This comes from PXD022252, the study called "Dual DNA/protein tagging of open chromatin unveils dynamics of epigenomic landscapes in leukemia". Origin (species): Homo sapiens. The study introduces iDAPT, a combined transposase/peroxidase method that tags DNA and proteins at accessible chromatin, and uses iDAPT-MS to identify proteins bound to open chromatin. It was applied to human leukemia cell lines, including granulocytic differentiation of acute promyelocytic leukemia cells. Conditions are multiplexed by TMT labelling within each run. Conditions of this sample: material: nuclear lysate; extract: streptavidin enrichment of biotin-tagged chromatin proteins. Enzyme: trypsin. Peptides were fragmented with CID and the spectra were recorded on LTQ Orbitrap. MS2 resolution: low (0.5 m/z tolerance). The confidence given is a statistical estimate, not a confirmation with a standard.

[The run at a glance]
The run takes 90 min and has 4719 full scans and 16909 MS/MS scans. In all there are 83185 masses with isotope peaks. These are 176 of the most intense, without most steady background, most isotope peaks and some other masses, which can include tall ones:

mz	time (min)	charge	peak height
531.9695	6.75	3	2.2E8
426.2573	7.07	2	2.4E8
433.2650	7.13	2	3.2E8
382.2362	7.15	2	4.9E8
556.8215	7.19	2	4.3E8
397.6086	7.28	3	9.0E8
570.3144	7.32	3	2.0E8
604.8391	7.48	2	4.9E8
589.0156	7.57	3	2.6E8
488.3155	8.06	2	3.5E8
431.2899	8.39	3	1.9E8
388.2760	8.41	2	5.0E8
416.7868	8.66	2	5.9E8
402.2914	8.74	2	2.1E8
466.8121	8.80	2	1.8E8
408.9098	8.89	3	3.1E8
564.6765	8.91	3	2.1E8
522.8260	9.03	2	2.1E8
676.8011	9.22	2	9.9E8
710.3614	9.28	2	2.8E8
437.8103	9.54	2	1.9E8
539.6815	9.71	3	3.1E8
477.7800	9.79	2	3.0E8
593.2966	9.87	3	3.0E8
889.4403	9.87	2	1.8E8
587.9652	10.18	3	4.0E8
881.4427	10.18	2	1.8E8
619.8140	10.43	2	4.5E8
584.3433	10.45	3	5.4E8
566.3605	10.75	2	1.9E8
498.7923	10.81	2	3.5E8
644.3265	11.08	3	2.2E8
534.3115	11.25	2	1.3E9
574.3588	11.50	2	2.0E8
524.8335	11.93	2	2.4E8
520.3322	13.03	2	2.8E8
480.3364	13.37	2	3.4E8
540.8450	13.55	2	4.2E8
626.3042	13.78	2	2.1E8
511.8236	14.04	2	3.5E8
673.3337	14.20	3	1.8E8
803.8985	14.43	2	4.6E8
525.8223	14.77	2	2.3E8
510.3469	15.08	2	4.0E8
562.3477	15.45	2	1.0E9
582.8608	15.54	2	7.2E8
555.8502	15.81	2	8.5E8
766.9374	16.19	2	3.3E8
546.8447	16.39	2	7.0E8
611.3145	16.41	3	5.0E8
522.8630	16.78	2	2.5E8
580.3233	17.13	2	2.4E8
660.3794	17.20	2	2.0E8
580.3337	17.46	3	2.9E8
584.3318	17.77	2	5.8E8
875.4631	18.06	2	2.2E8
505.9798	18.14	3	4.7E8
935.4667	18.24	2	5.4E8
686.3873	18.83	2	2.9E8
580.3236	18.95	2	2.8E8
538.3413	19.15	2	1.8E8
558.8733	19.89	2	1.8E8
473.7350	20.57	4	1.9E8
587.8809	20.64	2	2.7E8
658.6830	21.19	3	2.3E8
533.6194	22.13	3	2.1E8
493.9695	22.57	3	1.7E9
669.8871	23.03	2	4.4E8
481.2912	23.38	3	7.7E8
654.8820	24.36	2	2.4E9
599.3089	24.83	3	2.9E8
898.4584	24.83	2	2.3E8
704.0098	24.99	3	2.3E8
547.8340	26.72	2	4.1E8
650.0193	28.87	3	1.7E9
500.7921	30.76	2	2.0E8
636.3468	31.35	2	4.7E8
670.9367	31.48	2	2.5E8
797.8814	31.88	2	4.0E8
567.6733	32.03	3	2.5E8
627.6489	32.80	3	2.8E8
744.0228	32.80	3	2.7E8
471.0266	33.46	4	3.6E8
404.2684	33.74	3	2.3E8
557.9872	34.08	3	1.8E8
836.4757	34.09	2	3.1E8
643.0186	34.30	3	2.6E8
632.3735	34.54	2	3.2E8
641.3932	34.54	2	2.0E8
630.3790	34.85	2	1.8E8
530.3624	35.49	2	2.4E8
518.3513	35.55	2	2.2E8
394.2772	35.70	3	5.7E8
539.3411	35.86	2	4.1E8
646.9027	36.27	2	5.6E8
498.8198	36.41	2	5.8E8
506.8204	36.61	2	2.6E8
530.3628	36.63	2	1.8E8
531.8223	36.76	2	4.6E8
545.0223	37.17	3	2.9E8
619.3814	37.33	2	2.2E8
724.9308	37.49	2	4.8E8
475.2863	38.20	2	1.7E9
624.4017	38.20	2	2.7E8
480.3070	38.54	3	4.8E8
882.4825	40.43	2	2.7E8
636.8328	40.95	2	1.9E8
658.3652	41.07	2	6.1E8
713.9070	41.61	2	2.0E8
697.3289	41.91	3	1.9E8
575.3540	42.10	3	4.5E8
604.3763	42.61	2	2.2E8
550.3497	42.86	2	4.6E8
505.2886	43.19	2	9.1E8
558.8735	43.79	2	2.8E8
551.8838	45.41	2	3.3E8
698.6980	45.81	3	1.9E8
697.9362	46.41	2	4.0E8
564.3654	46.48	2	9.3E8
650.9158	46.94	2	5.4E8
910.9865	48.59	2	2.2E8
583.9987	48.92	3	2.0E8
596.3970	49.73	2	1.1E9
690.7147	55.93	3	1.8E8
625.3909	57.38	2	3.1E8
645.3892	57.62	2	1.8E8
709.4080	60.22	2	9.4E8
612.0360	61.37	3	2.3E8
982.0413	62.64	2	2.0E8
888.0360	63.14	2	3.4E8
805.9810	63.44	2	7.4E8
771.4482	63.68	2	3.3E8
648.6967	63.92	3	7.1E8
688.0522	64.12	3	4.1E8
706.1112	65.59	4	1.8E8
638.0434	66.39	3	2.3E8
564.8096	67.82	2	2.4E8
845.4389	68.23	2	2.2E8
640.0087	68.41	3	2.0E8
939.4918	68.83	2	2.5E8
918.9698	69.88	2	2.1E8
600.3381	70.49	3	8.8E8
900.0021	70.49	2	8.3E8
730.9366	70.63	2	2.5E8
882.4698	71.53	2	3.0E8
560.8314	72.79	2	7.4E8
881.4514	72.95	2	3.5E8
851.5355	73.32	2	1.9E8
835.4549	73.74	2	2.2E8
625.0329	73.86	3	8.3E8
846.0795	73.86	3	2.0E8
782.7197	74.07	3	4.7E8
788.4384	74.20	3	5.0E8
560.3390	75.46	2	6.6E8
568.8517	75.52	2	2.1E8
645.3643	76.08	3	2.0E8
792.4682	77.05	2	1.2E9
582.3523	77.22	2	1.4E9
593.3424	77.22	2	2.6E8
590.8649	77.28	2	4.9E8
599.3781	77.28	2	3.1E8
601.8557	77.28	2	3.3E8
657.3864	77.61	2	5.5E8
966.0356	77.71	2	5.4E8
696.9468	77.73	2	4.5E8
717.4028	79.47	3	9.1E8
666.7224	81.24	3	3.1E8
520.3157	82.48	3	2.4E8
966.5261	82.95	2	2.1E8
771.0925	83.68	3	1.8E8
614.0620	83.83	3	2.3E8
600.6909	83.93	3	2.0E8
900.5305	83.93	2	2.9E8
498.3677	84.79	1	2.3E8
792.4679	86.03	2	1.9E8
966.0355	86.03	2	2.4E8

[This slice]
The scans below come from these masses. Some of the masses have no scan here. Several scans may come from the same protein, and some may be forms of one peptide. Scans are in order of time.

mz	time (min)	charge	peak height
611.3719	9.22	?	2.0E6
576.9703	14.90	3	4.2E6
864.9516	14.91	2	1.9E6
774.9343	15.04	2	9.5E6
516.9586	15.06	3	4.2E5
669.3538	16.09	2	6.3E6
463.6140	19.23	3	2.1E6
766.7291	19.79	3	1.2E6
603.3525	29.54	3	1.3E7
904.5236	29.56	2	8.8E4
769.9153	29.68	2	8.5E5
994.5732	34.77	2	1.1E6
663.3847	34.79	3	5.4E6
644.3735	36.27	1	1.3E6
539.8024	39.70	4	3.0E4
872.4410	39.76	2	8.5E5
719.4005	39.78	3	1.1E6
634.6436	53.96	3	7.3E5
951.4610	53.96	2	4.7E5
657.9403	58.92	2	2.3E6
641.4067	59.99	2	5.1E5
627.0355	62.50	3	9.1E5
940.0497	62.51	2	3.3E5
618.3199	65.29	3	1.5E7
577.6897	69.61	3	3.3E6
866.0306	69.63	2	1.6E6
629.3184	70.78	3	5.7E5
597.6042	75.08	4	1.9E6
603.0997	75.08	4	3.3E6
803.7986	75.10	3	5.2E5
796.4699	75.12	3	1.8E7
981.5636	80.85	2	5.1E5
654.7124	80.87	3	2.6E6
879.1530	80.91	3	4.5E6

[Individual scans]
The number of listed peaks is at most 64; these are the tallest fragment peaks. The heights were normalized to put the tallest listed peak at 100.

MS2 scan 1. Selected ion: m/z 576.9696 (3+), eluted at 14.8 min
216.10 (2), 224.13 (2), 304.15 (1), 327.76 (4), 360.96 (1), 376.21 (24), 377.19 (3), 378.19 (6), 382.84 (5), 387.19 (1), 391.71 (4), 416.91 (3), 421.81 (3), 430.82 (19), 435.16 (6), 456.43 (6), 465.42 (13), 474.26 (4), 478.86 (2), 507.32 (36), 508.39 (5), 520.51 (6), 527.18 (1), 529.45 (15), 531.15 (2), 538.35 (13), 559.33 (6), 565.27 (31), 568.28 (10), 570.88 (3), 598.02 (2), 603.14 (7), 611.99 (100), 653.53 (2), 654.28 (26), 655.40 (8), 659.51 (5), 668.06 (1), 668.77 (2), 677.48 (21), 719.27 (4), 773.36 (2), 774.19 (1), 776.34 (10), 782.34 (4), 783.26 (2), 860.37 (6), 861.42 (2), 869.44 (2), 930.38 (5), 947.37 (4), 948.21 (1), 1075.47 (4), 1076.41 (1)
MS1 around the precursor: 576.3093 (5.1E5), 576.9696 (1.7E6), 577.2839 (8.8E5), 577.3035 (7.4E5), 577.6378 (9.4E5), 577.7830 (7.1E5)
Potential peptides:
#1 [TMT6plex]-EATQNSSQFMK[TMT6plex]: 99%
Source protein: TAF6-like RNA polymerase II p300/CBP-associated factor-associated factor 65 kDa subunit 6L (TAF6L, Q9Y6J9)
Peak labels:
* 327.76 = y3^2+
* 376.21 = y1
* 377.19 = y1 isotope
* 378.19 = b5-18^2+
* 391.71 = y4^2+
* 421.81 = b6-18^2+
* 430.82 = b6^2+
* 435.16 = y5^2+
* 465.42 = b7-18^2+
* 474.26 = b7^2+
* 507.32 = y2
* 508.39 = y2 isotope
* 529.45 = b8-18^2+
* 538.35 = b8^2+
* 611.99 = b9^2+
* 654.28 = y3
* 655.40 = y3 isotope
* 677.48 = b10^2+
* 773.36 = b5
* 774.19 = b5 isotope
* 782.34 = y4
* 783.26 = y4 isotope
* 860.37 = b6
* 861.42 = b6 isotope
* 869.44 = y5
* 930.38 = b7-17
* 947.37 = b7
* 948.21 = b7 isotope
* 1075.47 = b8
* 1076.41 = b8 isotope

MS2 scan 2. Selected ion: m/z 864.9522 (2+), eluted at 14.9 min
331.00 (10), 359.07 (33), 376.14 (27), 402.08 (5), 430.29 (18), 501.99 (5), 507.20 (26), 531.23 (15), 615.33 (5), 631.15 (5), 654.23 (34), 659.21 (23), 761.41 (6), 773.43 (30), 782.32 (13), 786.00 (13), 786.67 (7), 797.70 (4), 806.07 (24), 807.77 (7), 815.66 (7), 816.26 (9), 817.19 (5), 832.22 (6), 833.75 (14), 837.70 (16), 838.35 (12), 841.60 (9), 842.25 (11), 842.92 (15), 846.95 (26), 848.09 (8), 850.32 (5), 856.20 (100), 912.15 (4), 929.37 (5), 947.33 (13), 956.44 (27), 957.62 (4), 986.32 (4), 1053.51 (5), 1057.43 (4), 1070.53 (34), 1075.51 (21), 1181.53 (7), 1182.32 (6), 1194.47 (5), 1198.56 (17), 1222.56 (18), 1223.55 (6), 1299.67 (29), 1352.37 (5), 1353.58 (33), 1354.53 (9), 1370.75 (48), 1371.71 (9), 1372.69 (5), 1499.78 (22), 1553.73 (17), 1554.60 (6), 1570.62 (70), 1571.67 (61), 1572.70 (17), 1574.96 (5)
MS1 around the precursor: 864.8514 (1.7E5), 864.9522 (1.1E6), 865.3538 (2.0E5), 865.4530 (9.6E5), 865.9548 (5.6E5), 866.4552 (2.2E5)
The same neutral mass as scan 1, at another charge and at about the same time. The peaks in common include scan 1's b5, b7, b8, y1, y2, y3 and y4.
Potential peptides:
#1 [TMT6plex]-EATQNSSQFMK[TMT6plex]: 99%
Source protein: TAF6-like RNA polymerase II p300/CBP-associated factor-associated factor 65 kDa subunit 6L (TAF6L, Q9Y6J9)
Peak labels:
* 331.00 = a1
* 359.07 = b1
* 376.14 = y1
* 402.08 = a2
* 430.29 = b2
* 507.20 = y2
* 531.23 = b3
* 631.15 = a4
* 654.23 = y3
* 659.21 = b4
* 773.43 = b5
* 782.32 = y4
* 842.25 = b6-18
* 856.20 = precursor-18^2+
* 929.37 = b7-18
* 947.33 = b7
* 956.44 = y6
* 957.62 = y6 isotope
* 1053.51 = y7-17
* 1057.43 = b8-18
* 1070.53 = y7
* 1075.51 = b8
* 1181.53 = y8-17
* 1194.47 = a9
* 1198.56 = y8
* 1222.56 = b9
* 1223.55 = b9 isotope
* 1299.67 = y9
* 1353.58 = b10
* 1354.53 = b10 isotope
* 1370.75 = y10
* 1371.71 = y10 isotope

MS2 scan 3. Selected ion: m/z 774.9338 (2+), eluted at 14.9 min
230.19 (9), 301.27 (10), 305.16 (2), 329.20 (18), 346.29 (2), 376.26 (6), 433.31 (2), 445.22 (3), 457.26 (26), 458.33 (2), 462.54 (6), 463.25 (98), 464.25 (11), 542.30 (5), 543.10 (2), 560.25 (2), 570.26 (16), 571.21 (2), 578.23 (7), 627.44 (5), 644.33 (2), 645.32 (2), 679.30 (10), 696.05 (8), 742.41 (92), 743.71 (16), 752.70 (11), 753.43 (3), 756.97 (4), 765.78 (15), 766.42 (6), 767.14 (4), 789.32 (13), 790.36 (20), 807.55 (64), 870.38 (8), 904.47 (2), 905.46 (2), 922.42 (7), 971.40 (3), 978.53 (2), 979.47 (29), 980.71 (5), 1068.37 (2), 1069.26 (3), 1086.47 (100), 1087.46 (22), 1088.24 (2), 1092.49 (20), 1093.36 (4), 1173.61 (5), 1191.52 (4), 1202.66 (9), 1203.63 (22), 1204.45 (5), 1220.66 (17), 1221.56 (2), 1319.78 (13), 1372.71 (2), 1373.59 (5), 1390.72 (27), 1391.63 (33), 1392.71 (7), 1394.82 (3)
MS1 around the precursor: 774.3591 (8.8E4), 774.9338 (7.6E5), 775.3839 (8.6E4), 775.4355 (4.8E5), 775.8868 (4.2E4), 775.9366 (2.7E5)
Potential peptides:
#1 [TMT6plex]-VQLGDQTDSK[TMT6plex]: 99%
Source protein: Midasin (MDN1, Q9NU22)
Peak labels:
* 301.27 = a1
* 329.20 = b1
* 376.26 = y1
* 445.22 = y2-18
* 457.26 = b2
* 458.33 = b2 isotope
* 463.25 = y2
* 464.25 = y2 isotope
* 542.30 = a3
* 560.25 = y3-18
* 570.26 = b3
* 571.21 = b3 isotope
* 578.23 = y3
* 627.44 = b4
* 679.30 = y4
* 742.41 = b5
* 765.78 = precursor-18^2+
* 789.32 = y5-18
* 790.36 = y5-17
* 807.55 = y5
* 870.38 = b6
* 904.47 = y6-18
* 905.46 = y6-17
* 922.42 = y6
* 971.40 = b7
* 979.47 = y7
* 1086.47 = b8
* 1087.46 = b8 isotope
* 1092.49 = y8
* 1093.36 = y8 isotope
* 1173.61 = b9
* 1202.66 = y9-18
* 1203.63 = y9-17
* 1204.45 = y9-17 isotope
* 1220.66 = y9
* 1221.56 = y9 isotope

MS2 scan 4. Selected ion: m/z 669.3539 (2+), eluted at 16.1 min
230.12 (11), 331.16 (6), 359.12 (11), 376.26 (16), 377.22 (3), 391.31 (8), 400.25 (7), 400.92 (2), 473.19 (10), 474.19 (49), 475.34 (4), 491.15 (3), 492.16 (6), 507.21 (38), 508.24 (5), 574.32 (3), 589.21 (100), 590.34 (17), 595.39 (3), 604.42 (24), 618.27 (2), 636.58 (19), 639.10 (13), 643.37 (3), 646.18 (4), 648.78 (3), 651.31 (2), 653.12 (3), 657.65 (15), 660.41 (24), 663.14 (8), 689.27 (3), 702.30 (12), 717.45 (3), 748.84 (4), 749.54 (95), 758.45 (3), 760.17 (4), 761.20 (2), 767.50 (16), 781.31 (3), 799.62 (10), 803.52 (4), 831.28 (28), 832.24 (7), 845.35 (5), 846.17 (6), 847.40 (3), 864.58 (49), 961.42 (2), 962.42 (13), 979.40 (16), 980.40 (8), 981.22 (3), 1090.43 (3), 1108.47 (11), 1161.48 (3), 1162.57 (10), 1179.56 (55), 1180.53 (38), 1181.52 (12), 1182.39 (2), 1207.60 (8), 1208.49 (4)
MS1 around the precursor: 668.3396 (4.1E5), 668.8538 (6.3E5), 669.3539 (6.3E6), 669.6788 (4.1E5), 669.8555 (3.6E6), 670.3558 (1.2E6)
Potential peptides:
#1 [TMT6plex]-EDDIEMK[TMT6plex]: 99%
Source protein: Ubinuclein-2 (UBN2, Q6ZU65)
Peak labels:
* 331.16 = a1
* 359.12 = b1
* 376.26 = y1
* 377.22 = y1 isotope
* 474.19 = b2
* 475.34 = b2 isotope
* 507.21 = y2
* 508.24 = y2 isotope
* 589.21 = b3
* 590.34 = b3 isotope
* 618.27 = y3-18
* 660.41 = precursor-18^2+
* 702.30 = b4
* 749.54 = y4
* 831.28 = b5
* 832.24 = b5 isotope
* 864.58 = y5
* 961.42 = y6-18
* 962.42 = b6
* 979.40 = y6
* 980.40 = y6 isotope

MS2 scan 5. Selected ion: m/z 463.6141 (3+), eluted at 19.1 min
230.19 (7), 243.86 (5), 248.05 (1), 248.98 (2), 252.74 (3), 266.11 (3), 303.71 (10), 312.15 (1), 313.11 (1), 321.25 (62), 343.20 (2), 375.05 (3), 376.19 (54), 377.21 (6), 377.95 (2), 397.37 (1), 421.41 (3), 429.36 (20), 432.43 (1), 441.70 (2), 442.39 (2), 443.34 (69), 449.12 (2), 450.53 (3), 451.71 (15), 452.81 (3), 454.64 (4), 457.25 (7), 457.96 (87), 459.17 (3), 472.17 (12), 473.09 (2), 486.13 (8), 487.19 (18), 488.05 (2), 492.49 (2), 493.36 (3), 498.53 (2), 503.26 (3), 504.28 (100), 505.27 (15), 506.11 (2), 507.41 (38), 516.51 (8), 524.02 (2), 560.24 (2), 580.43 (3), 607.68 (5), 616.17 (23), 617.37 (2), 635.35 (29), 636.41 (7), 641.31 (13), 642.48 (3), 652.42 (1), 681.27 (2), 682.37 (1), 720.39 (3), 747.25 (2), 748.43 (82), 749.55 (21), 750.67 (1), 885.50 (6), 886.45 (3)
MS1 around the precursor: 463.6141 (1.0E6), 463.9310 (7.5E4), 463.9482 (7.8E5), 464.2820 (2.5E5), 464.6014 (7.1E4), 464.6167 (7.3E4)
Potential peptides:
#1 [TMT6plex]-LEYLHQK[TMT6plex]: 99%
Source protein: snRNA-activating protein complex subunit 4 (SNAPC4, Q5SXM2)
Peak labels:
* 321.25 = y3^2+
* 376.19 = y1
* 377.21 = y1 isotope
* 443.34 = b5^2+
* 457.96 = precursor-18^3+
* 472.17 = b2
* 473.09 = b2 isotope
* 487.19 = y2-17
* 488.05 = y2-17 isotope
* 504.28 = y2
* 505.27 = y2 isotope
* 507.41 = b6^2+
* 635.35 = b3
* 636.41 = b3 isotope
* 641.31 = y3
* 642.48 = y3 isotope
* 748.43 = b4
* 749.55 = b4 isotope
* 885.50 = b5
* 886.45 = b5 isotope

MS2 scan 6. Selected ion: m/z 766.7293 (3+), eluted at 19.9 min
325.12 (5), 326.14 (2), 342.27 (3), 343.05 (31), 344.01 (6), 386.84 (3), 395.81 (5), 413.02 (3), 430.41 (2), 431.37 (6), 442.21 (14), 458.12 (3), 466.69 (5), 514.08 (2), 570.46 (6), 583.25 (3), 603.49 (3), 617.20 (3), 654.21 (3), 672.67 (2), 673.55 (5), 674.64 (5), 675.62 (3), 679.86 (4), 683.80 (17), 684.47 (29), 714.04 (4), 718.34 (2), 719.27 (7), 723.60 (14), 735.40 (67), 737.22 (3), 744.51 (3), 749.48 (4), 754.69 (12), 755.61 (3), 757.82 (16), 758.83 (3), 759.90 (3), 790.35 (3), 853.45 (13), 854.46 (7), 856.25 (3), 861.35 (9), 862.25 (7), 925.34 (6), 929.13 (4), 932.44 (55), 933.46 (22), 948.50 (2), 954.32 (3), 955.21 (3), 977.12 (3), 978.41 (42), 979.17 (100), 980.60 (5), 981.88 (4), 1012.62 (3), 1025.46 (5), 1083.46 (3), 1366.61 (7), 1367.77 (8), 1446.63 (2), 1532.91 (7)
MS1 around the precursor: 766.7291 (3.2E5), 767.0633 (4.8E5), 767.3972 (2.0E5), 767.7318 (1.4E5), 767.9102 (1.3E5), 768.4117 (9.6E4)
Potential peptides:
#1 [TMT6plex]-EASTTAAAPGEETSPVQVPAR: 99%
Source protein: snRNA-activating protein complex subunit 4 (SNAPC4, Q5SXM2)
Peak labels:
* 325.12 = y3-18
* 343.05 = y3
* 442.21 = y4
* 683.80 = y13^2+
* 723.60 = b13^2+
* 754.69 = y15^2+
* 757.82 = b14-18^2+
* 853.45 = y8
* 854.46 = y8 isotope
* 861.35 = b7
* 932.44 = b8
* 933.46 = b8 isotope
* 978.41 = b18^2+
* 1083.46 = y10
* 1366.61 = y13

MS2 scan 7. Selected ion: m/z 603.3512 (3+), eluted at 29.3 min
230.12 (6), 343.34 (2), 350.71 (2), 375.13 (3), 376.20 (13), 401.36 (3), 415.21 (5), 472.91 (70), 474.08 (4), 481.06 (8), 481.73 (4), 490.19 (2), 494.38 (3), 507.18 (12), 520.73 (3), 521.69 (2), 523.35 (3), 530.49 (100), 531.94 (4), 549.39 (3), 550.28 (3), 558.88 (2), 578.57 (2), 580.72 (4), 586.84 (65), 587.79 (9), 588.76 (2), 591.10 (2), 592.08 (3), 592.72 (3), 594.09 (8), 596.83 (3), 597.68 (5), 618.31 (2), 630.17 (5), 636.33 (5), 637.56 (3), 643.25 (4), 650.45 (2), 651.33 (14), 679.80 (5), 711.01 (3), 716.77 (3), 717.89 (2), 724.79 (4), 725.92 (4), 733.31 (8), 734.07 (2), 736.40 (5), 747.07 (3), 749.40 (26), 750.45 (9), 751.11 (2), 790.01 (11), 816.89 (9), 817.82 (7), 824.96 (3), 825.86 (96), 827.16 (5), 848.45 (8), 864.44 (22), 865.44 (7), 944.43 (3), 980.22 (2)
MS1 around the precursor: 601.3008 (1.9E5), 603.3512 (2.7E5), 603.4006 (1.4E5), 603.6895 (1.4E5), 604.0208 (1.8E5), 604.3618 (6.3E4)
Relative to scan 4, this peptide measures about 470.34 Da heavier. Shared peaks include that scan's y1, y2, y4 and y5. Moved by the same mass: that scan's b2 to 944.43 (b4 here).
Potential peptides:
#1 [TMT6plex]-IK[TMT6plex]EDDIEMK[TMT6plex]: 99%
Source protein: Ubinuclein-2 (UBN2, Q6ZU65)
Peak labels:
* 343.34 = b1
* 375.13 = y4^2+
* 376.20 = y1
* 472.91 = b4^2+
* 507.18 = y2
* 530.49 = b5^2+
* 586.84 = b6^2+
* 618.31 = y3-18
* 636.33 = y3
* 651.33 = b7^2+
* 733.31 = y8^2+
* 749.40 = y4
* 750.45 = y4 isotope
* 864.44 = y5
* 865.44 = y5 isotope
* 944.43 = b4

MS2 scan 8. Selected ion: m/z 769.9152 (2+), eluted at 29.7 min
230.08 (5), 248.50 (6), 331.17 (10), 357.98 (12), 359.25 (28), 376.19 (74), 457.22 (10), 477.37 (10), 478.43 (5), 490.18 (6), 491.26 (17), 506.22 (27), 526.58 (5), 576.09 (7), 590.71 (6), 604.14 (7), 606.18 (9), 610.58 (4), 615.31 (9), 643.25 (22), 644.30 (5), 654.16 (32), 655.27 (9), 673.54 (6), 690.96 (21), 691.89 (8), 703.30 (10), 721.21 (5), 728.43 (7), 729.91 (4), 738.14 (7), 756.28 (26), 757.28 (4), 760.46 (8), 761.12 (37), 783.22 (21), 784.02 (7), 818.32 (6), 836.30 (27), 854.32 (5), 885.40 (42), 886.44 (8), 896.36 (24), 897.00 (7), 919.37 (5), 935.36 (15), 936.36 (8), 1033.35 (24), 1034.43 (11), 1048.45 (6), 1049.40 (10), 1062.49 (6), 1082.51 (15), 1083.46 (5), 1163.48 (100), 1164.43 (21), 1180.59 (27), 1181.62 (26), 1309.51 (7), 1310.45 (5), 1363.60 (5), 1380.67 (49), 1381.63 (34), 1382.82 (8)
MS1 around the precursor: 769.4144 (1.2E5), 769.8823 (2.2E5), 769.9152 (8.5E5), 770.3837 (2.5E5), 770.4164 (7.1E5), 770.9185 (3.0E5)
Potential peptides:
#1 [TMT6plex]-EFHLEYDK[TMT6plex]: 99%
Source protein: CCR4-NOT transcription complex subunit 2 (CNOT2, Q9NZN8)
Peak labels:
* 331.17 = a1
* 359.25 = b1 or y1-17
* 376.19 = y1
* 491.26 = y2
* 506.22 = b2
* 590.71 = y7^2+
* 615.31 = a3
* 643.25 = b3
* 644.30 = b3 isotope
* 654.16 = y3
* 655.27 = y3 isotope
* 728.43 = a4
* 756.28 = b4
* 757.28 = b4 isotope
* 761.12 = precursor-18^2+
* 783.22 = y4
* 784.02 = y4 isotope
* 885.40 = b5
* 886.44 = b5 isotope
* 896.36 = y5
* 1033.35 = y6
* 1034.43 = y6 isotope
* 1048.45 = b6
* 1163.48 = b7
* 1164.43 = b7 isotope
* 1180.59 = y7

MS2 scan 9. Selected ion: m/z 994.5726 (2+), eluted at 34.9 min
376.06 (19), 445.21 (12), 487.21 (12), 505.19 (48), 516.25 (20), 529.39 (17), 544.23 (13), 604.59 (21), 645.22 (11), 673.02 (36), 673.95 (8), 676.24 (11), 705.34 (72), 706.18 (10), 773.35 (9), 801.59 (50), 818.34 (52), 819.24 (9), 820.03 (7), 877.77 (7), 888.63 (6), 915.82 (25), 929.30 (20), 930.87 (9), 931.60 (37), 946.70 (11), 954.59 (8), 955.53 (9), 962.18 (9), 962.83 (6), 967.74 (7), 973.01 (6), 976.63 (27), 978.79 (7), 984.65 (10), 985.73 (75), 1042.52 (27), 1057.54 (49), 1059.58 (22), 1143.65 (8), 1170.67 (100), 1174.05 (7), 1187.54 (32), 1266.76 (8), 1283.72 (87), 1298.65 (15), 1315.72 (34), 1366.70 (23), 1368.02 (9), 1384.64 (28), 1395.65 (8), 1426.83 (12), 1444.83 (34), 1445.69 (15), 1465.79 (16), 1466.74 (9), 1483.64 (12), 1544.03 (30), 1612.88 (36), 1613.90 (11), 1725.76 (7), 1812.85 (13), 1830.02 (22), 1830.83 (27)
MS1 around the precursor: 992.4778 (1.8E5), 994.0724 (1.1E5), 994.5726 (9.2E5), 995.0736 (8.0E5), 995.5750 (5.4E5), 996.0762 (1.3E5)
Potential peptides:
#1 [TMT6plex]-SQVEQQQLITVEK[TMT6plex]: 99%
Source protein: ATPase family AAA domain-containing protein 2 (ATAD2, Q6PL18)
Peak labels:
* 376.06 = y1
* 445.21 = b2
* 487.21 = y2-18
* 505.19 = y2
* 516.25 = a3
* 544.23 = b3
* 604.59 = y3
* 645.22 = a4
* 705.34 = y4
* 706.18 = y4 isotope
* 773.35 = a5
* 801.59 = b5
* 818.34 = y5
* 819.24 = y5 isotope
* 929.30 = b6
* 931.60 = y6
* 985.73 = precursor-18^2+
* 1057.54 = b7
* 1059.58 = y7
* 1170.67 = b8
* 1187.54 = y8
* 1266.76 = b9-17
* 1283.72 = b9
* 1298.65 = y9-17
* 1315.72 = y9
* 1366.70 = b10-18
* 1384.64 = b10
* 1426.83 = y10-18
* 1444.83 = y10
* 1445.69 = y10 isotope
* 1465.79 = b11-18
* 1466.74 = b11-18 isotope
* 1483.64 = b11
* 1544.03 = y11
* 1612.88 = b12
* 1613.90 = b12 isotope

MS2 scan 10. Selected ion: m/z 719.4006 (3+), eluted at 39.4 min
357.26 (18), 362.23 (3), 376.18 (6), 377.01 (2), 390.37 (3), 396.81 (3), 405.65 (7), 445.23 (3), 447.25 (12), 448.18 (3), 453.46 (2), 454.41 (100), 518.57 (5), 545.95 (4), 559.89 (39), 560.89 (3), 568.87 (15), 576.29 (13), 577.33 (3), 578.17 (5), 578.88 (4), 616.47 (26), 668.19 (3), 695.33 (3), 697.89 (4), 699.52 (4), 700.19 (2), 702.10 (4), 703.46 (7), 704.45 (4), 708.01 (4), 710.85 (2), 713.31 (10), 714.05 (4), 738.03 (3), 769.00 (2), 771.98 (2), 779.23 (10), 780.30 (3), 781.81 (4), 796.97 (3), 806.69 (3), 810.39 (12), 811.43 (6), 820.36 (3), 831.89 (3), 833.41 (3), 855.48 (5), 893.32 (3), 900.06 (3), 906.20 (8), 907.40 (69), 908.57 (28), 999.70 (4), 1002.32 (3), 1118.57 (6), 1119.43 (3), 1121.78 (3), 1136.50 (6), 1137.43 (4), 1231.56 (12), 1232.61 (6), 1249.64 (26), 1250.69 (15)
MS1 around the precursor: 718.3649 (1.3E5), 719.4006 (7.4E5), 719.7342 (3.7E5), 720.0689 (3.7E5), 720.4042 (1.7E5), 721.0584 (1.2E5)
Potential peptides:
#1 [TMT6plex]-SLWYQQTLPPHEAK[TMT6plex]: 99%
Source protein: Midasin (MDN1, Q9NU22)
Peak labels:
* 357.26 = y4^2+
* 376.18 = y1
* 405.65 = y5^2+
* 447.25 = y2
* 448.18 = y2 isotope
* 454.41 = y6^2+ or b5^2+
* 559.89 = b7-18^2+
* 568.87 = b7^2+
* 576.29 = y3
* 577.33 = y3 isotope
* 695.33 = y4-18
* 713.31 = y4
* 779.23 = b4
* 780.30 = b4 isotope
* 810.39 = y5
* 811.43 = y5 isotope
* 907.40 = y6 or b5
* 1136.50 = b7
* 1137.43 = b7 isotope
* 1231.56 = b8-18
* 1232.61 = b8-18 isotope
* 1249.64 = y9 or b8

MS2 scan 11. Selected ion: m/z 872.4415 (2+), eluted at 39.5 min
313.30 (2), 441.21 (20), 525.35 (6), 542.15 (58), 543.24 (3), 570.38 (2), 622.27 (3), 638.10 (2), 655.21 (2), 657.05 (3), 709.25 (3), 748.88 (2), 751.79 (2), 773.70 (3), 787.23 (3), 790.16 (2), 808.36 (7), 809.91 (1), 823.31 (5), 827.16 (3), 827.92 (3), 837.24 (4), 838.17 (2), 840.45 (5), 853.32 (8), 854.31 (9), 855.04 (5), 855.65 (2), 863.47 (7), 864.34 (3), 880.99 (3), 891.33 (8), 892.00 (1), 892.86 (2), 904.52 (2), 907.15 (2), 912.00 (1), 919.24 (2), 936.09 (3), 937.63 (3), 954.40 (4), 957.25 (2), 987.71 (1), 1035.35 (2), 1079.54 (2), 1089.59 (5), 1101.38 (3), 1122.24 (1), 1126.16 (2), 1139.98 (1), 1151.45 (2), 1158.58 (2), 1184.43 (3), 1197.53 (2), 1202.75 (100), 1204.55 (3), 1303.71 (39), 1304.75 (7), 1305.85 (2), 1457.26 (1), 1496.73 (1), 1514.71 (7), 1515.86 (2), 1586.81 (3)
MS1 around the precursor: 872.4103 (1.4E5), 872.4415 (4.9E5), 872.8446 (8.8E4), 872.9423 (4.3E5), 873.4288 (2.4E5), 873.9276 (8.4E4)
Potential peptides:
#1 [TMT6plex]-GMIDGSTPTITPNPN: 99%
Source protein: Midasin (MDN1, Q9NU22)
Peak labels:
* 441.21 = y4
* 542.15 = y5
* 543.24 = y5 isotope
* 853.32 = y8
* 891.33 = b7
* 954.40 = y9
* 1089.59 = b9
* 1184.43 = b10-18
* 1202.75 = b10
* 1303.71 = b11
* 1304.75 = b11 isotope
* 1514.71 = b13
* 1515.86 = b13 isotope

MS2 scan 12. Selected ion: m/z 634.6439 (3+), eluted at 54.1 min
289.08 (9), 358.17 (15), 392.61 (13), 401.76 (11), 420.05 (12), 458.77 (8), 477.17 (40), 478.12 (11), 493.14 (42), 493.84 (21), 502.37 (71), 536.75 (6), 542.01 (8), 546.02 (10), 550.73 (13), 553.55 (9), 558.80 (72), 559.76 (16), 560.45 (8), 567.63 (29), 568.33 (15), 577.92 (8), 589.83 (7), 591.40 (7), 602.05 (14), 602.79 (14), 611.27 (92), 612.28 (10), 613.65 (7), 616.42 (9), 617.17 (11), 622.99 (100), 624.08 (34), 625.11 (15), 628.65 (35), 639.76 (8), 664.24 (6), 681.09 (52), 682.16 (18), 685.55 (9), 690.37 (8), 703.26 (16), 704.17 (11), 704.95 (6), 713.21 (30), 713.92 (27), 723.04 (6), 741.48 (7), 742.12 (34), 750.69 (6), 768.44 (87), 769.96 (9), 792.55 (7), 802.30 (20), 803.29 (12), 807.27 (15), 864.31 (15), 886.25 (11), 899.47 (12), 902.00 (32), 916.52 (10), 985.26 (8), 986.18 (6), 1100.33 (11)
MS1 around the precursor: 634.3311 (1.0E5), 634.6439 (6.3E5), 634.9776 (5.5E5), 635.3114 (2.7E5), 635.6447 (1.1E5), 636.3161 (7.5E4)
Potential peptides:
#1 [TMT6plex]-QPFTVNSMSGFGMNR: 99%
Source protein: CCR4-NOT transcription complex subunit 2 (CNOT2, Q9NZN8)
Peak labels:
* 289.08 = y2
* 358.17 = b1
* 420.05 = y3
* 458.77 = b6^2+
* 477.17 = y4
* 478.12 = y4 isotope
* 493.84 = y9^2+
* 502.37 = b7^2+
* 550.73 = y10^2+
* 558.80 = b8-18^2+
* 567.63 = b8^2+
* 602.05 = b3 or b9-18^2+
* 611.27 = b9^2+
* 628.65 = precursor-18^3+
* 639.76 = b10^2+
* 664.24 = y6-17
* 681.09 = y6
* 682.16 = y6 isotope
* 703.26 = b4
* 713.21 = b11^2+
* 742.12 = b12^2+
* 768.44 = y7
* 802.30 = b5
* 803.29 = b5 isotope
* 807.27 = b13^2+
* 864.31 = b14^2+
* 899.47 = y8 or b6-17
* 916.52 = b6
* 1100.33 = y10

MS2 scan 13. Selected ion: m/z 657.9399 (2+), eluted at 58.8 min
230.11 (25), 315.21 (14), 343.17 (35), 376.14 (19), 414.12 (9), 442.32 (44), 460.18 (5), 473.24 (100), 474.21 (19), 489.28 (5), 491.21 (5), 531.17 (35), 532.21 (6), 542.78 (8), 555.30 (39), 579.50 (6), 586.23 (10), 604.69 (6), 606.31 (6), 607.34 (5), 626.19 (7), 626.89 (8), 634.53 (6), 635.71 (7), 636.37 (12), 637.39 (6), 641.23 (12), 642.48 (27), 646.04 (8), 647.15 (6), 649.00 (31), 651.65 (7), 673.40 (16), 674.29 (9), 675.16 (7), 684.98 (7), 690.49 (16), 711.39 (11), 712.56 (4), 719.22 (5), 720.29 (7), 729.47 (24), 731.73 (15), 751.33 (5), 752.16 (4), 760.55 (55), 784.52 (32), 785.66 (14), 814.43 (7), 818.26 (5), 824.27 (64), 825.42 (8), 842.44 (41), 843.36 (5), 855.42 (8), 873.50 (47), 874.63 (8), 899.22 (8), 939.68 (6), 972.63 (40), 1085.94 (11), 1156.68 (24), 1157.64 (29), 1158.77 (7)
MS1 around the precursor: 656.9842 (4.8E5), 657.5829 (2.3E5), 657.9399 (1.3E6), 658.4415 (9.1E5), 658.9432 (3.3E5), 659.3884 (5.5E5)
Potential peptides:
#1 [TMT6plex]-LVLSSLPK[TMT6plex]: 99%
Source protein: Steroid hormone receptor ERR1 (ESRRA, P11474)
Peak labels:
* 315.21 = a1
* 343.17 = b1
* 376.14 = y1
* 442.32 = b2
* 473.24 = y2
* 474.21 = y2 isotope
* 555.30 = b3
* 586.23 = y3
* 642.48 = b4
* 649.00 = precursor-18^2+
* 673.40 = y4
* 711.39 = b5-18
* 712.56 = b5-18 isotope
* 729.47 = b5
* 760.55 = y5
* 814.43 = a6
* 842.44 = b6
* 843.36 = b6 isotope
* 855.42 = y6-18
* 873.50 = y6
* 874.63 = y6 isotope
* 939.68 = b7
* 972.63 = y7

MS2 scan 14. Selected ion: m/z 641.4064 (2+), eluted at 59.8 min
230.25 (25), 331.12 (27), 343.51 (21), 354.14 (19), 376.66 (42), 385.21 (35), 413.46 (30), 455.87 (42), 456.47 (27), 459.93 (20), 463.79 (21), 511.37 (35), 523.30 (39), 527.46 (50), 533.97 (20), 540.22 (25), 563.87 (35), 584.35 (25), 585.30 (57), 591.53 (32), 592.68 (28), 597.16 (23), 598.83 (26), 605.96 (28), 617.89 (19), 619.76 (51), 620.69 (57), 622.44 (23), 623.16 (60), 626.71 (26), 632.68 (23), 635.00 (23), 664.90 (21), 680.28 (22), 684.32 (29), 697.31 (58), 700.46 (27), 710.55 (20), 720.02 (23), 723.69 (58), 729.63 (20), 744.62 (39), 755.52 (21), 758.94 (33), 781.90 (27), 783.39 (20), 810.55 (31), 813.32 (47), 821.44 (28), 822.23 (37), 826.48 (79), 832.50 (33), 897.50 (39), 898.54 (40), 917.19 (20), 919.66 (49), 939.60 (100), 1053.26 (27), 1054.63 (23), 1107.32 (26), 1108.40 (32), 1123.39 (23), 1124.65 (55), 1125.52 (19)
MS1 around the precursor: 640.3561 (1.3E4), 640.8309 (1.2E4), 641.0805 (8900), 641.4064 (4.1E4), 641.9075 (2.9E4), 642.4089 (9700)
Potential peptides:
#1 [TMT6plex]-LLEVAAAPLR: 99%
Source protein: Midasin (MDN1, Q9NU22)
Peak labels:
* 385.21 = y3
* 456.47 = b2 or y4
* 527.46 = y5
* 585.30 = b3
* 632.68 = precursor-18^2+
* 680.28 = y7-17
* 684.32 = b4
* 697.31 = y7
* 755.52 = b5
* 826.48 = y8
* 897.50 = b7
* 939.60 = y9

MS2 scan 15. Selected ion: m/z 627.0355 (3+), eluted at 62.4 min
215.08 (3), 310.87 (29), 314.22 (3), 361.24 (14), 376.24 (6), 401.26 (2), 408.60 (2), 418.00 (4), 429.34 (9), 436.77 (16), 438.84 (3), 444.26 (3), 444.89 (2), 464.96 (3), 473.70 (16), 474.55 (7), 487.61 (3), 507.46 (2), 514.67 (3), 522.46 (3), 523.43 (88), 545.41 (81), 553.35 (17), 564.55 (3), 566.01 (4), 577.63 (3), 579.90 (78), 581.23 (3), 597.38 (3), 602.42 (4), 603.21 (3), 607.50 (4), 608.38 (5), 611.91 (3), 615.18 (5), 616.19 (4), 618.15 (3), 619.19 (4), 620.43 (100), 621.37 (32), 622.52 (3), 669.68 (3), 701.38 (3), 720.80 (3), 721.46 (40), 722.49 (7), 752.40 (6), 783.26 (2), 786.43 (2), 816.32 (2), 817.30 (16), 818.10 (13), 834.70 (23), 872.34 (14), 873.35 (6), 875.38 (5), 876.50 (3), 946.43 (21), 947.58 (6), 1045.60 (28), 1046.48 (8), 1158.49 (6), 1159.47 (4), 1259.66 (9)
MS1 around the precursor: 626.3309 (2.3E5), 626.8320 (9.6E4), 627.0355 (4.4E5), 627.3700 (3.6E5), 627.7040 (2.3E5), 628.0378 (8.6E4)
Potential peptides:
#1 [TMT6plex]-TITGN[Deamidated]SAAVITPFK[TMT6plex]: 90%
Source protein: Nucleolar and spindle-associated protein 1 (NUSAP1, Q9BXS6)
Peak labels:
* 310.87 = y3^2+
* 361.24 = y4^2+
* 376.24 = y1
* 429.34 = b7-18^2+
* 444.26 = b2
* 473.70 = b8^2+
* 523.43 = y2 or b9^2+
* 545.41 = b3
* 579.90 = b10^2+
* 620.43 = y3
* 621.37 = y3 isotope
* 721.46 = y4
* 722.49 = y4 isotope
* 752.40 = b13^2+
* 786.43 = b6-18
* 834.70 = y5
* 875.38 = b7
* 876.50 = b7 isotope
* 946.43 = b8
* 947.58 = b8 isotope
* 1045.60 = b9
* 1046.48 = b9 isotope
* 1259.66 = b11

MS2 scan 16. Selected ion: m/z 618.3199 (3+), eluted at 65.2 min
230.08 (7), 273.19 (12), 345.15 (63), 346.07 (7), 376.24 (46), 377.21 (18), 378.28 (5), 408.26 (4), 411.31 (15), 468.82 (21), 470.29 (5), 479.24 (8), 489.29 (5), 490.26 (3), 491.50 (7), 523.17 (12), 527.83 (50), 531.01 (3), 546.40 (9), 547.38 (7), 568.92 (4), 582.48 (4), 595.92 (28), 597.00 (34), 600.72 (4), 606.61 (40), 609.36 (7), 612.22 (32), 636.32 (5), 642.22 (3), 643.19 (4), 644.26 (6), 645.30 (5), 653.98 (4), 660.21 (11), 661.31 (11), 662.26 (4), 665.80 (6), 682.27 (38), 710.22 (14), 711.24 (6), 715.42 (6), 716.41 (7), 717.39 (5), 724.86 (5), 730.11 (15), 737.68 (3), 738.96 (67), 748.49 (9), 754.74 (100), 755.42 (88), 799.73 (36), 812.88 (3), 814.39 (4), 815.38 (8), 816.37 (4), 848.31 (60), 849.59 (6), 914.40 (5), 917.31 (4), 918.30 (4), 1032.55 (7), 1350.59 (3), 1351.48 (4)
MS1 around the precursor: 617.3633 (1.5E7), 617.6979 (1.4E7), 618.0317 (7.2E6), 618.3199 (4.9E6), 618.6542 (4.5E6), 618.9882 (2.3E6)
Potential peptides:
#1 [TMT6plex]-DPQFAEDYIFK[TMT6plex], carrying a sodium ion in place of a proton (+21.982 Da) at an undetermined site: 90%
Source protein: 5'-3' exoribonuclease 2 (XRN2, Q9H0D6)
Peak labels:
* 345.15 = b1
* 376.24 = y1
* 468.82 = y5^2+
* 523.17 = y2
* 527.83 = b7^2+
* 568.92 = y7^2+
* 609.36 = b8^2+
* 612.22 = precursor-18^3+
* 636.32 = y3
* 642.22 = y8^2+
* 665.80 = b9^2+
* 730.11 = b10-18^2+
* 738.96 = b10^2+
* 754.74 = y10^2+
* 799.73 = y4
* 917.31 = b6

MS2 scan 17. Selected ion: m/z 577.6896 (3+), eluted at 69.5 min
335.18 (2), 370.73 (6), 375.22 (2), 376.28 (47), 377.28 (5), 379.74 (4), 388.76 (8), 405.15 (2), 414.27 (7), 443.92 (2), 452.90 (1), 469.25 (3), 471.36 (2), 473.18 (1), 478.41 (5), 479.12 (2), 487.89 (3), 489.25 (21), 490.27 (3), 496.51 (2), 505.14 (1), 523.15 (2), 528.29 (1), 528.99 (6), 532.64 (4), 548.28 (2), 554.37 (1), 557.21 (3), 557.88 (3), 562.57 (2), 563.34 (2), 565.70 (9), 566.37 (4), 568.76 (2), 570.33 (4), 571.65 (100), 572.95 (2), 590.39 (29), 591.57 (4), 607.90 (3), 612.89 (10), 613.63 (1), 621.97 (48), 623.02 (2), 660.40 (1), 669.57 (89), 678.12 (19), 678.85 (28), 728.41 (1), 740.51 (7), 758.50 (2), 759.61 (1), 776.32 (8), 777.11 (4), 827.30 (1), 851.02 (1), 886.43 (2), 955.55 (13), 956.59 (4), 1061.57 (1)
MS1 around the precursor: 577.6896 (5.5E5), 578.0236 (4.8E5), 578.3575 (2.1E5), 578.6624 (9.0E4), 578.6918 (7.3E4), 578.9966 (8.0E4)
Potential peptides:
#1 [TMT6plex]-LQVVASQWTLK[TMT6plex]: 99%
Source protein: Midasin (MDN1, Q9NU22)
Peak labels:
* 370.73 = b5^2+
* 376.28 = y1
* 377.28 = y1 isotope
* 388.76 = y4^2+
* 414.27 = b6^2+
* 469.25 = b7-18^2+
* 478.41 = b7^2+
* 489.25 = y2
* 490.27 = y2 isotope
* 570.33 = b3
* 590.39 = y3
* 591.57 = y3 isotope
* 612.89 = b9-18^2+
* 621.97 = b9^2+
* 669.57 = b10-18^2+ or b4
* 678.85 = b10^2+
* 740.51 = b5
* 758.50 = y4-18
* 759.61 = y4-18 isotope
* 776.32 = y4
* 955.55 = b7
* 956.59 = b7 isotope

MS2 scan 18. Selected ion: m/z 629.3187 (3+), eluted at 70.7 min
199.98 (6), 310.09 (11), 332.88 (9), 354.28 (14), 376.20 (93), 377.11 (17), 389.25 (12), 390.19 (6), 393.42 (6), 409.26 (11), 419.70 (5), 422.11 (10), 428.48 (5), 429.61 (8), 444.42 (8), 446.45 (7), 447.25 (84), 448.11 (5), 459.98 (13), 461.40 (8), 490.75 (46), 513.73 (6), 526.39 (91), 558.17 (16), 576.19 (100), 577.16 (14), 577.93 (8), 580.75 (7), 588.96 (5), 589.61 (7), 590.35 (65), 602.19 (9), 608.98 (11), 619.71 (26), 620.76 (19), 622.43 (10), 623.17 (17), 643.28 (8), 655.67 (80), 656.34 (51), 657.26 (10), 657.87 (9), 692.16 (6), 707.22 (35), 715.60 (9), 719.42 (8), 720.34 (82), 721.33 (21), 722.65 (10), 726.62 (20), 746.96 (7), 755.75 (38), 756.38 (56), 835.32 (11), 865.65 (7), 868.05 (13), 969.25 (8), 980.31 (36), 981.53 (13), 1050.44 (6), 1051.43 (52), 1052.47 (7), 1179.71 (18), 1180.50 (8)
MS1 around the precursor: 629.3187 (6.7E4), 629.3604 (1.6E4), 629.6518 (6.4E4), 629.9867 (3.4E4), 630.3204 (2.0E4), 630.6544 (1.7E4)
Potential peptides:
#1 [TMT6plex]-EMDN[Deamidated]FLAQMEAK[TMT6plex]: 80%
#2 anything else: 20%
Source protein: DnaJ homolog subfamily C member 9 (DNAJC9, Q8WXX5), if the peptide is right
Peak labels:
* 354.28 = y4^2+
* 376.20 = y1
* 377.11 = y1 isotope
* 447.25 = y2
* 448.11 = y2 isotope
* 490.75 = b6^2+
* 526.39 = b7^2+
* 576.19 = y3
* 590.35 = b8^2+
* 655.67 = b9^2+
* 692.16 = a4
* 707.22 = y4
* 720.34 = b4 or b10^2+
* 746.96 = b11-18^2+
* 755.75 = b11^2+
* 835.32 = y5
* 980.31 = b6
* 1051.43 = b7
* 1052.47 = b7 isotope
* 1179.71 = b8

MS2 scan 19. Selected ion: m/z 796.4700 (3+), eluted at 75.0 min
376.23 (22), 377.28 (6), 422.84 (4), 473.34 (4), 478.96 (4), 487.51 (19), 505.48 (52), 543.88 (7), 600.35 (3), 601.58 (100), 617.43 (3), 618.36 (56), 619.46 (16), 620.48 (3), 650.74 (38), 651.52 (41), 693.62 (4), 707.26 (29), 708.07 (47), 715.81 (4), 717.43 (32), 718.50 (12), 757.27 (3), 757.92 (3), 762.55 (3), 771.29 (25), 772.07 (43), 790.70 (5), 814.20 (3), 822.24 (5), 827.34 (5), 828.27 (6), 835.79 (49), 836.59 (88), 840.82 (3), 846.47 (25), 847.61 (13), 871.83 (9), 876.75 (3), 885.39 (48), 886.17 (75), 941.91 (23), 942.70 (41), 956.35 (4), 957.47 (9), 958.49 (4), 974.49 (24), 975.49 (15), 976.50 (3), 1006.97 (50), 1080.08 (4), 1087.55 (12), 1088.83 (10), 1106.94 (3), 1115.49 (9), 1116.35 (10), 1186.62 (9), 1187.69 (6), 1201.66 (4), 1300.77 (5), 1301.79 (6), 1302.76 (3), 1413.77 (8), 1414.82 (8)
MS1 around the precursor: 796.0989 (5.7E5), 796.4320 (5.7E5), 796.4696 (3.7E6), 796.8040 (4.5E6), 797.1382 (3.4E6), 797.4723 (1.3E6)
Potential peptides:
#1 [TMT6plex]-K[TMT6plex]QEEIDVIQEVLEK[TMT6plex]: 99%
Source protein: Midasin (MDN1, Q9NU22)
Peak labels:
* 376.23 = y1
* 377.28 = y1 isotope
* 422.84 = b3^2+
* 487.51 = b4^2+
* 505.48 = y2
* 543.88 = b5^2+
* 600.35 = y3-18
* 601.58 = b6^2+
* 618.36 = y3
* 619.46 = y3 isotope
* 650.74 = b7^2+
* 651.52 = y9^2+
* 707.26 = b8^2+
* 708.07 = y10^2+
* 717.43 = y4
* 718.50 = y4 isotope
* 762.55 = b9-18^2+
* 771.29 = b9^2+
* 835.79 = b10^2+
* 846.47 = y5
* 847.61 = y5 isotope
* 885.39 = b11^2+
* 941.91 = b12^2+
* 957.47 = y6-17
* 958.49 = y6-17 isotope
* 974.49 = y6
* 975.49 = y6 isotope
* 1006.97 = b13^2+
* 1087.55 = y7
* 1186.62 = y8
* 1187.69 = y8 isotope
* 1201.66 = b6
* 1300.77 = b7
* 1301.79 = y9
* 1302.76 = y9 isotope
* 1413.77 = b8
* 1414.82 = y10

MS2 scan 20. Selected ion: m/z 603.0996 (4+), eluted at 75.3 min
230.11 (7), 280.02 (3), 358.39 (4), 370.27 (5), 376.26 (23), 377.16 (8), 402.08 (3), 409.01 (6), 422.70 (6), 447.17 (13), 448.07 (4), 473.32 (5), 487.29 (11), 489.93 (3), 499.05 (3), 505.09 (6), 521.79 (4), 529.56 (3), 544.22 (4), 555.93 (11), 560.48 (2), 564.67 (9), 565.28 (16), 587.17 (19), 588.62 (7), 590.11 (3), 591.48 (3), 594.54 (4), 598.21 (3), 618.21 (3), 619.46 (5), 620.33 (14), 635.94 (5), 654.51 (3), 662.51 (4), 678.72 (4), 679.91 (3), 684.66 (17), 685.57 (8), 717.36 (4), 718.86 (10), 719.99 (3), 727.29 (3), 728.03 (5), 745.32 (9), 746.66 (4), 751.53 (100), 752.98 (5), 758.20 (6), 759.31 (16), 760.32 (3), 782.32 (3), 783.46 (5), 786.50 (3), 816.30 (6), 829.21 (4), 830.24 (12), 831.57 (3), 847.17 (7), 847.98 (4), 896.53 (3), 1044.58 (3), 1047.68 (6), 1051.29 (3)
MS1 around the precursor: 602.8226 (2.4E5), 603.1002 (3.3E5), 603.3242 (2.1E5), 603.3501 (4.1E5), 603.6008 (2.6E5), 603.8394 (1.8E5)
Relative to scan 19, this peptide measures about 21.98 Da heavier. Shared peaks include that scan's b4^2+, y1, y2, y3 and y4. Moved by the same mass, divided by the ion's charge: scan 19's b9^2+ to 782.32, y10^2+ to 718.86.
Potential peptides:
#1 [TMT6plex]-K[TMT6plex]QEEIDVIQEVLEK[TMT6plex], carrying a sodium ion in place of a proton (+21.982 Da) at an undetermined site: 90%
Source protein: Midasin (MDN1, Q9NU22)
Peak labels:
* 376.26 = y1
* 377.16 = y1 isotope
* 487.29 = b4^2+
* 505.09 = y2
* 587.17 = b1
* 618.21 = y3
* 717.36 = y4
* 718.86 = y10^2+
* 782.32 = b9^2+
* 783.46 = y11^2+
* 816.30 = a3

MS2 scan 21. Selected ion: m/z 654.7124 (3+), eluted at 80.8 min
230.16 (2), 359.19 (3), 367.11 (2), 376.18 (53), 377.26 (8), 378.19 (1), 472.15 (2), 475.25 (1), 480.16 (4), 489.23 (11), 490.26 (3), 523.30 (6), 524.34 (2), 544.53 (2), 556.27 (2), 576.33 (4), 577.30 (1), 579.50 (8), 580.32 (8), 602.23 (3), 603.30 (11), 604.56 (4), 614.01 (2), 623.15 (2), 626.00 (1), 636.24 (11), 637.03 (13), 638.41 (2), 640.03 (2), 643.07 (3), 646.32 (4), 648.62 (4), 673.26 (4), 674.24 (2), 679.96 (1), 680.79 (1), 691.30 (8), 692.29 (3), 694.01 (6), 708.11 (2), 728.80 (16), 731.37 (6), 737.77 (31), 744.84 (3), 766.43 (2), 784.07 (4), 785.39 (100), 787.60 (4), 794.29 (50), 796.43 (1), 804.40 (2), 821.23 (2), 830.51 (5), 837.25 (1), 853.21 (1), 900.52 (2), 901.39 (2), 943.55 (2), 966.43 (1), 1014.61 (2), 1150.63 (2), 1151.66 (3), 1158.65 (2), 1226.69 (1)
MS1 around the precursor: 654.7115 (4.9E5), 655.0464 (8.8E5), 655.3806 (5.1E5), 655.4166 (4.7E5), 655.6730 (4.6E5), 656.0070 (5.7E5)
Potential peptides:
#1 [TMT6plex]-M[Oxidation]IIPSLEELDSLK[TMT6plex]: 99%
Source protein: Nucleolar and spindle-associated protein 1 (NUSAP1, Q9BXS6)
Peak labels:
* 359.19 = y1-17
* 376.18 = y1
* 489.23 = y2
* 576.33 = y3
* 577.30 = y3 isotope
* 603.30 = b3
* 636.24 = b9^2+
* 673.26 = y4-18
* 691.30 = y4
* 692.29 = y4 isotope
* 694.01 = b10^2+
* 737.77 = b11^2+
* 794.29 = b12^2+
* 900.52 = b6

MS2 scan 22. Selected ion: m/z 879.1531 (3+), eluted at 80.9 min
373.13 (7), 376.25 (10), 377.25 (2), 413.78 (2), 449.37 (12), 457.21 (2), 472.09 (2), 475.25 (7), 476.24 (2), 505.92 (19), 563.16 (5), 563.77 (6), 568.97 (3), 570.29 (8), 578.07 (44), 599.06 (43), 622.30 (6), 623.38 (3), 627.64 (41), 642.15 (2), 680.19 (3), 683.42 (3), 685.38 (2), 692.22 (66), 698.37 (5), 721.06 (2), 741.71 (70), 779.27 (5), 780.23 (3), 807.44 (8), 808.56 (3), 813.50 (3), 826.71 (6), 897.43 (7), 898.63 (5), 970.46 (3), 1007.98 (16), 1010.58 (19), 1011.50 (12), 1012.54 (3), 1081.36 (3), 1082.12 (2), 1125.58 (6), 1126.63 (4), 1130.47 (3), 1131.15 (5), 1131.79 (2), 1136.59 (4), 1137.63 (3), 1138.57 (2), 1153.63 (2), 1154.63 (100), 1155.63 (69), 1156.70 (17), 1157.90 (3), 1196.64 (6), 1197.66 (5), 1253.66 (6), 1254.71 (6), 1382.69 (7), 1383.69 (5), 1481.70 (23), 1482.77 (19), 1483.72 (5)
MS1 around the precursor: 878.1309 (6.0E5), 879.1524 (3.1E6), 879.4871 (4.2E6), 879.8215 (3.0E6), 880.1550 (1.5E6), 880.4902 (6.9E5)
Potential peptides:
#1 [TMT6plex]-NIIQQAIDAGEVPSYNAFVK[TMT6plex]: 99%
Source protein: DnaJ homolog subfamily C member 9 (DNAJC9, Q8WXX5)
Peak labels:
* 376.25 = y1
* 377.25 = y1 isotope
* 449.37 = b6^2+
* 475.25 = y2
* 476.24 = y2 isotope
* 505.92 = b7^2+
* 570.29 = b3
* 578.07 = y8^2+
* 599.06 = b9^2+
* 622.30 = y3
* 623.38 = y3 isotope
* 627.64 = b10^2+
* 692.22 = y10^2+ or b11^2+
* 698.37 = b4
* 741.71 = b12^2+
* 807.44 = y5
* 808.56 = y5 isotope
* 813.50 = y13^2+
* 897.43 = b6
* 970.46 = y6
* 1007.98 = b17^2+
* 1010.58 = b7
* 1011.50 = b7 isotope
* 1125.58 = b8
* 1126.63 = b8 isotope
* 1130.47 = b19^2+
* 1136.59 = y8-18
* 1137.63 = y8-18 isotope
* 1154.63 = y8
* 1155.63 = y8 isotope
* 1196.64 = b9
* 1197.66 = b9 isotope
* 1481.70 = b12
* 1482.77 = b12 isotope

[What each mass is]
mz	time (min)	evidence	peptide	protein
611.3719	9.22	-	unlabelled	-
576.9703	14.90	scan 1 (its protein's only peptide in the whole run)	[TMT6plex]-EATQNSSQFMK[TMT6plex]	TAF6L (rests on one peptide)
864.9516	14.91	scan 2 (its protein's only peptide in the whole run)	[TMT6plex]-EATQNSSQFMK[TMT6plex]	TAF6L (rests on one peptide)
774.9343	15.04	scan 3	[TMT6plex]-VQLGDQTDSK[TMT6plex]	MDN1
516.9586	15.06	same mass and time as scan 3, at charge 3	[TMT6plex]-VQLGDQTDSK[TMT6plex]	MDN1
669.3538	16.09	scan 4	[TMT6plex]-EDDIEMK[TMT6plex]	UBN2
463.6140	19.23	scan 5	[TMT6plex]-LEYLHQK[TMT6plex]	SNAPC4
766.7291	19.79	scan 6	[TMT6plex]-EASTTAAAPGEETSPVQVPAR	SNAPC4
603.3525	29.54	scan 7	[TMT6plex]-IK[TMT6plex]EDDIEMK[TMT6plex]	UBN2
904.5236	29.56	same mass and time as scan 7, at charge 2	[TMT6plex]-IK[TMT6plex]EDDIEMK[TMT6plex]	UBN2
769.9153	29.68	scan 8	[TMT6plex]-EFHLEYDK[TMT6plex]	CNOT2
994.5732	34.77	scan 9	[TMT6plex]-SQVEQQQLITVEK[TMT6plex]	ATAD2
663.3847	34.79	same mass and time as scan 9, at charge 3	[TMT6plex]-SQVEQQQLITVEK[TMT6plex]	ATAD2
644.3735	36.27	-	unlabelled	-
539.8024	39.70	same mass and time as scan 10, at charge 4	[TMT6plex]-SLWYQQTLPPHEAK[TMT6plex]	MDN1
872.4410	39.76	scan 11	[TMT6plex]-GMIDGSTPTITPNPN	MDN1
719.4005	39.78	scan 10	[TMT6plex]-SLWYQQTLPPHEAK[TMT6plex]	MDN1
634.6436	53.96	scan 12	[TMT6plex]-QPFTVNSMSGFGMNR	CNOT2
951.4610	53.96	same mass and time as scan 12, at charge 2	[TMT6plex]-QPFTVNSMSGFGMNR	CNOT2
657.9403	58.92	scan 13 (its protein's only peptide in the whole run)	[TMT6plex]-LVLSSLPK[TMT6plex]	ESRRA (rests on one peptide)
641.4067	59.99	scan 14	[TMT6plex]-LLEVAAAPLR	MDN1
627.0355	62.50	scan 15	[TMT6plex]-TITGN[Deamidated]SAAVITPFK[TMT6plex]	NUSAP1
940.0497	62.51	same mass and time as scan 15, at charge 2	[TMT6plex]-TITGN[Deamidated]SAAVITPFK[TMT6plex]	NUSAP1
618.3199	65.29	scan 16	[TMT6plex]-DPQFAEDYIFK[TMT6plex] plus a sodium ion in place of a proton (+21.982 Da), site not determined	XRN2
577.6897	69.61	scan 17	[TMT6plex]-LQVVASQWTLK[TMT6plex]	MDN1
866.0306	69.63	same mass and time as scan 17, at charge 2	[TMT6plex]-LQVVASQWTLK[TMT6plex]	MDN1
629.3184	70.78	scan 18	[TMT6plex]-EMDN[Deamidated]FLAQMEAK[TMT6plex] (uncertain)	DNAJC9, if the peptide is right
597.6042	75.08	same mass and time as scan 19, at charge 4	[TMT6plex]-K[TMT6plex]QEEIDVIQEVLEK[TMT6plex]	MDN1
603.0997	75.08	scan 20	[TMT6plex]-K[TMT6plex]QEEIDVIQEVLEK[TMT6plex] + a sodium ion in place of a proton (+21.982 Da) (site open)	MDN1
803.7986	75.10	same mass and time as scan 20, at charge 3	[TMT6plex]-K[TMT6plex]QEEIDVIQEVLEK[TMT6plex] and a sodium ion in place of a proton (+21.982 Da), position not fixed by the fragments	MDN1
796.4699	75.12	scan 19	[TMT6plex]-K[TMT6plex]QEEIDVIQEVLEK[TMT6plex]	MDN1
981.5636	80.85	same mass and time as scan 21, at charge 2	[TMT6plex]-M[Oxidation]IIPSLEELDSLK[TMT6plex]	NUSAP1
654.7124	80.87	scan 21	[TMT6plex]-M[Oxidation]IIPSLEELDSLK[TMT6plex]	NUSAP1
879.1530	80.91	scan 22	[TMT6plex]-NIIQQAIDAGEVPSYNAFVK[TMT6plex]	DNAJC9

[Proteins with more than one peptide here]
- Scans 3, 10, 11, 14, 17, 19 and 20: 6 peptides of Midasin (MDN1, Q9NU22). These scans cover residues 5-14, 357-366, 1312-1325, 2271-2285, 2848-2858 and 3637-3650 of its 5596 residues.
- Scans 4 and 7: 2 peptides of Ubinuclein-2 (UBN2, Q6ZU65). These scans cover residues 271-279 of its 1347 residues.
- Scans 5 and 6: 2 peptides of snRNA-activating protein complex subunit 4 (SNAPC4, Q5SXM2). These scans cover residues 212-218 and 613-633 of its 1469 residues.
- Scans 8 and 12: 2 peptides of CCR4-NOT transcription complex subunit 2 (CNOT2, Q9NZN8). These scans cover residues 184-198 and 513-520 of its 540 residues.
- Scans 15 and 21: 2 peptides of Nucleolar and spindle-associated protein 1 (NUSAP1, Q9BXS6). These scans cover residues 1-13 and 328-341 of its 441 residues.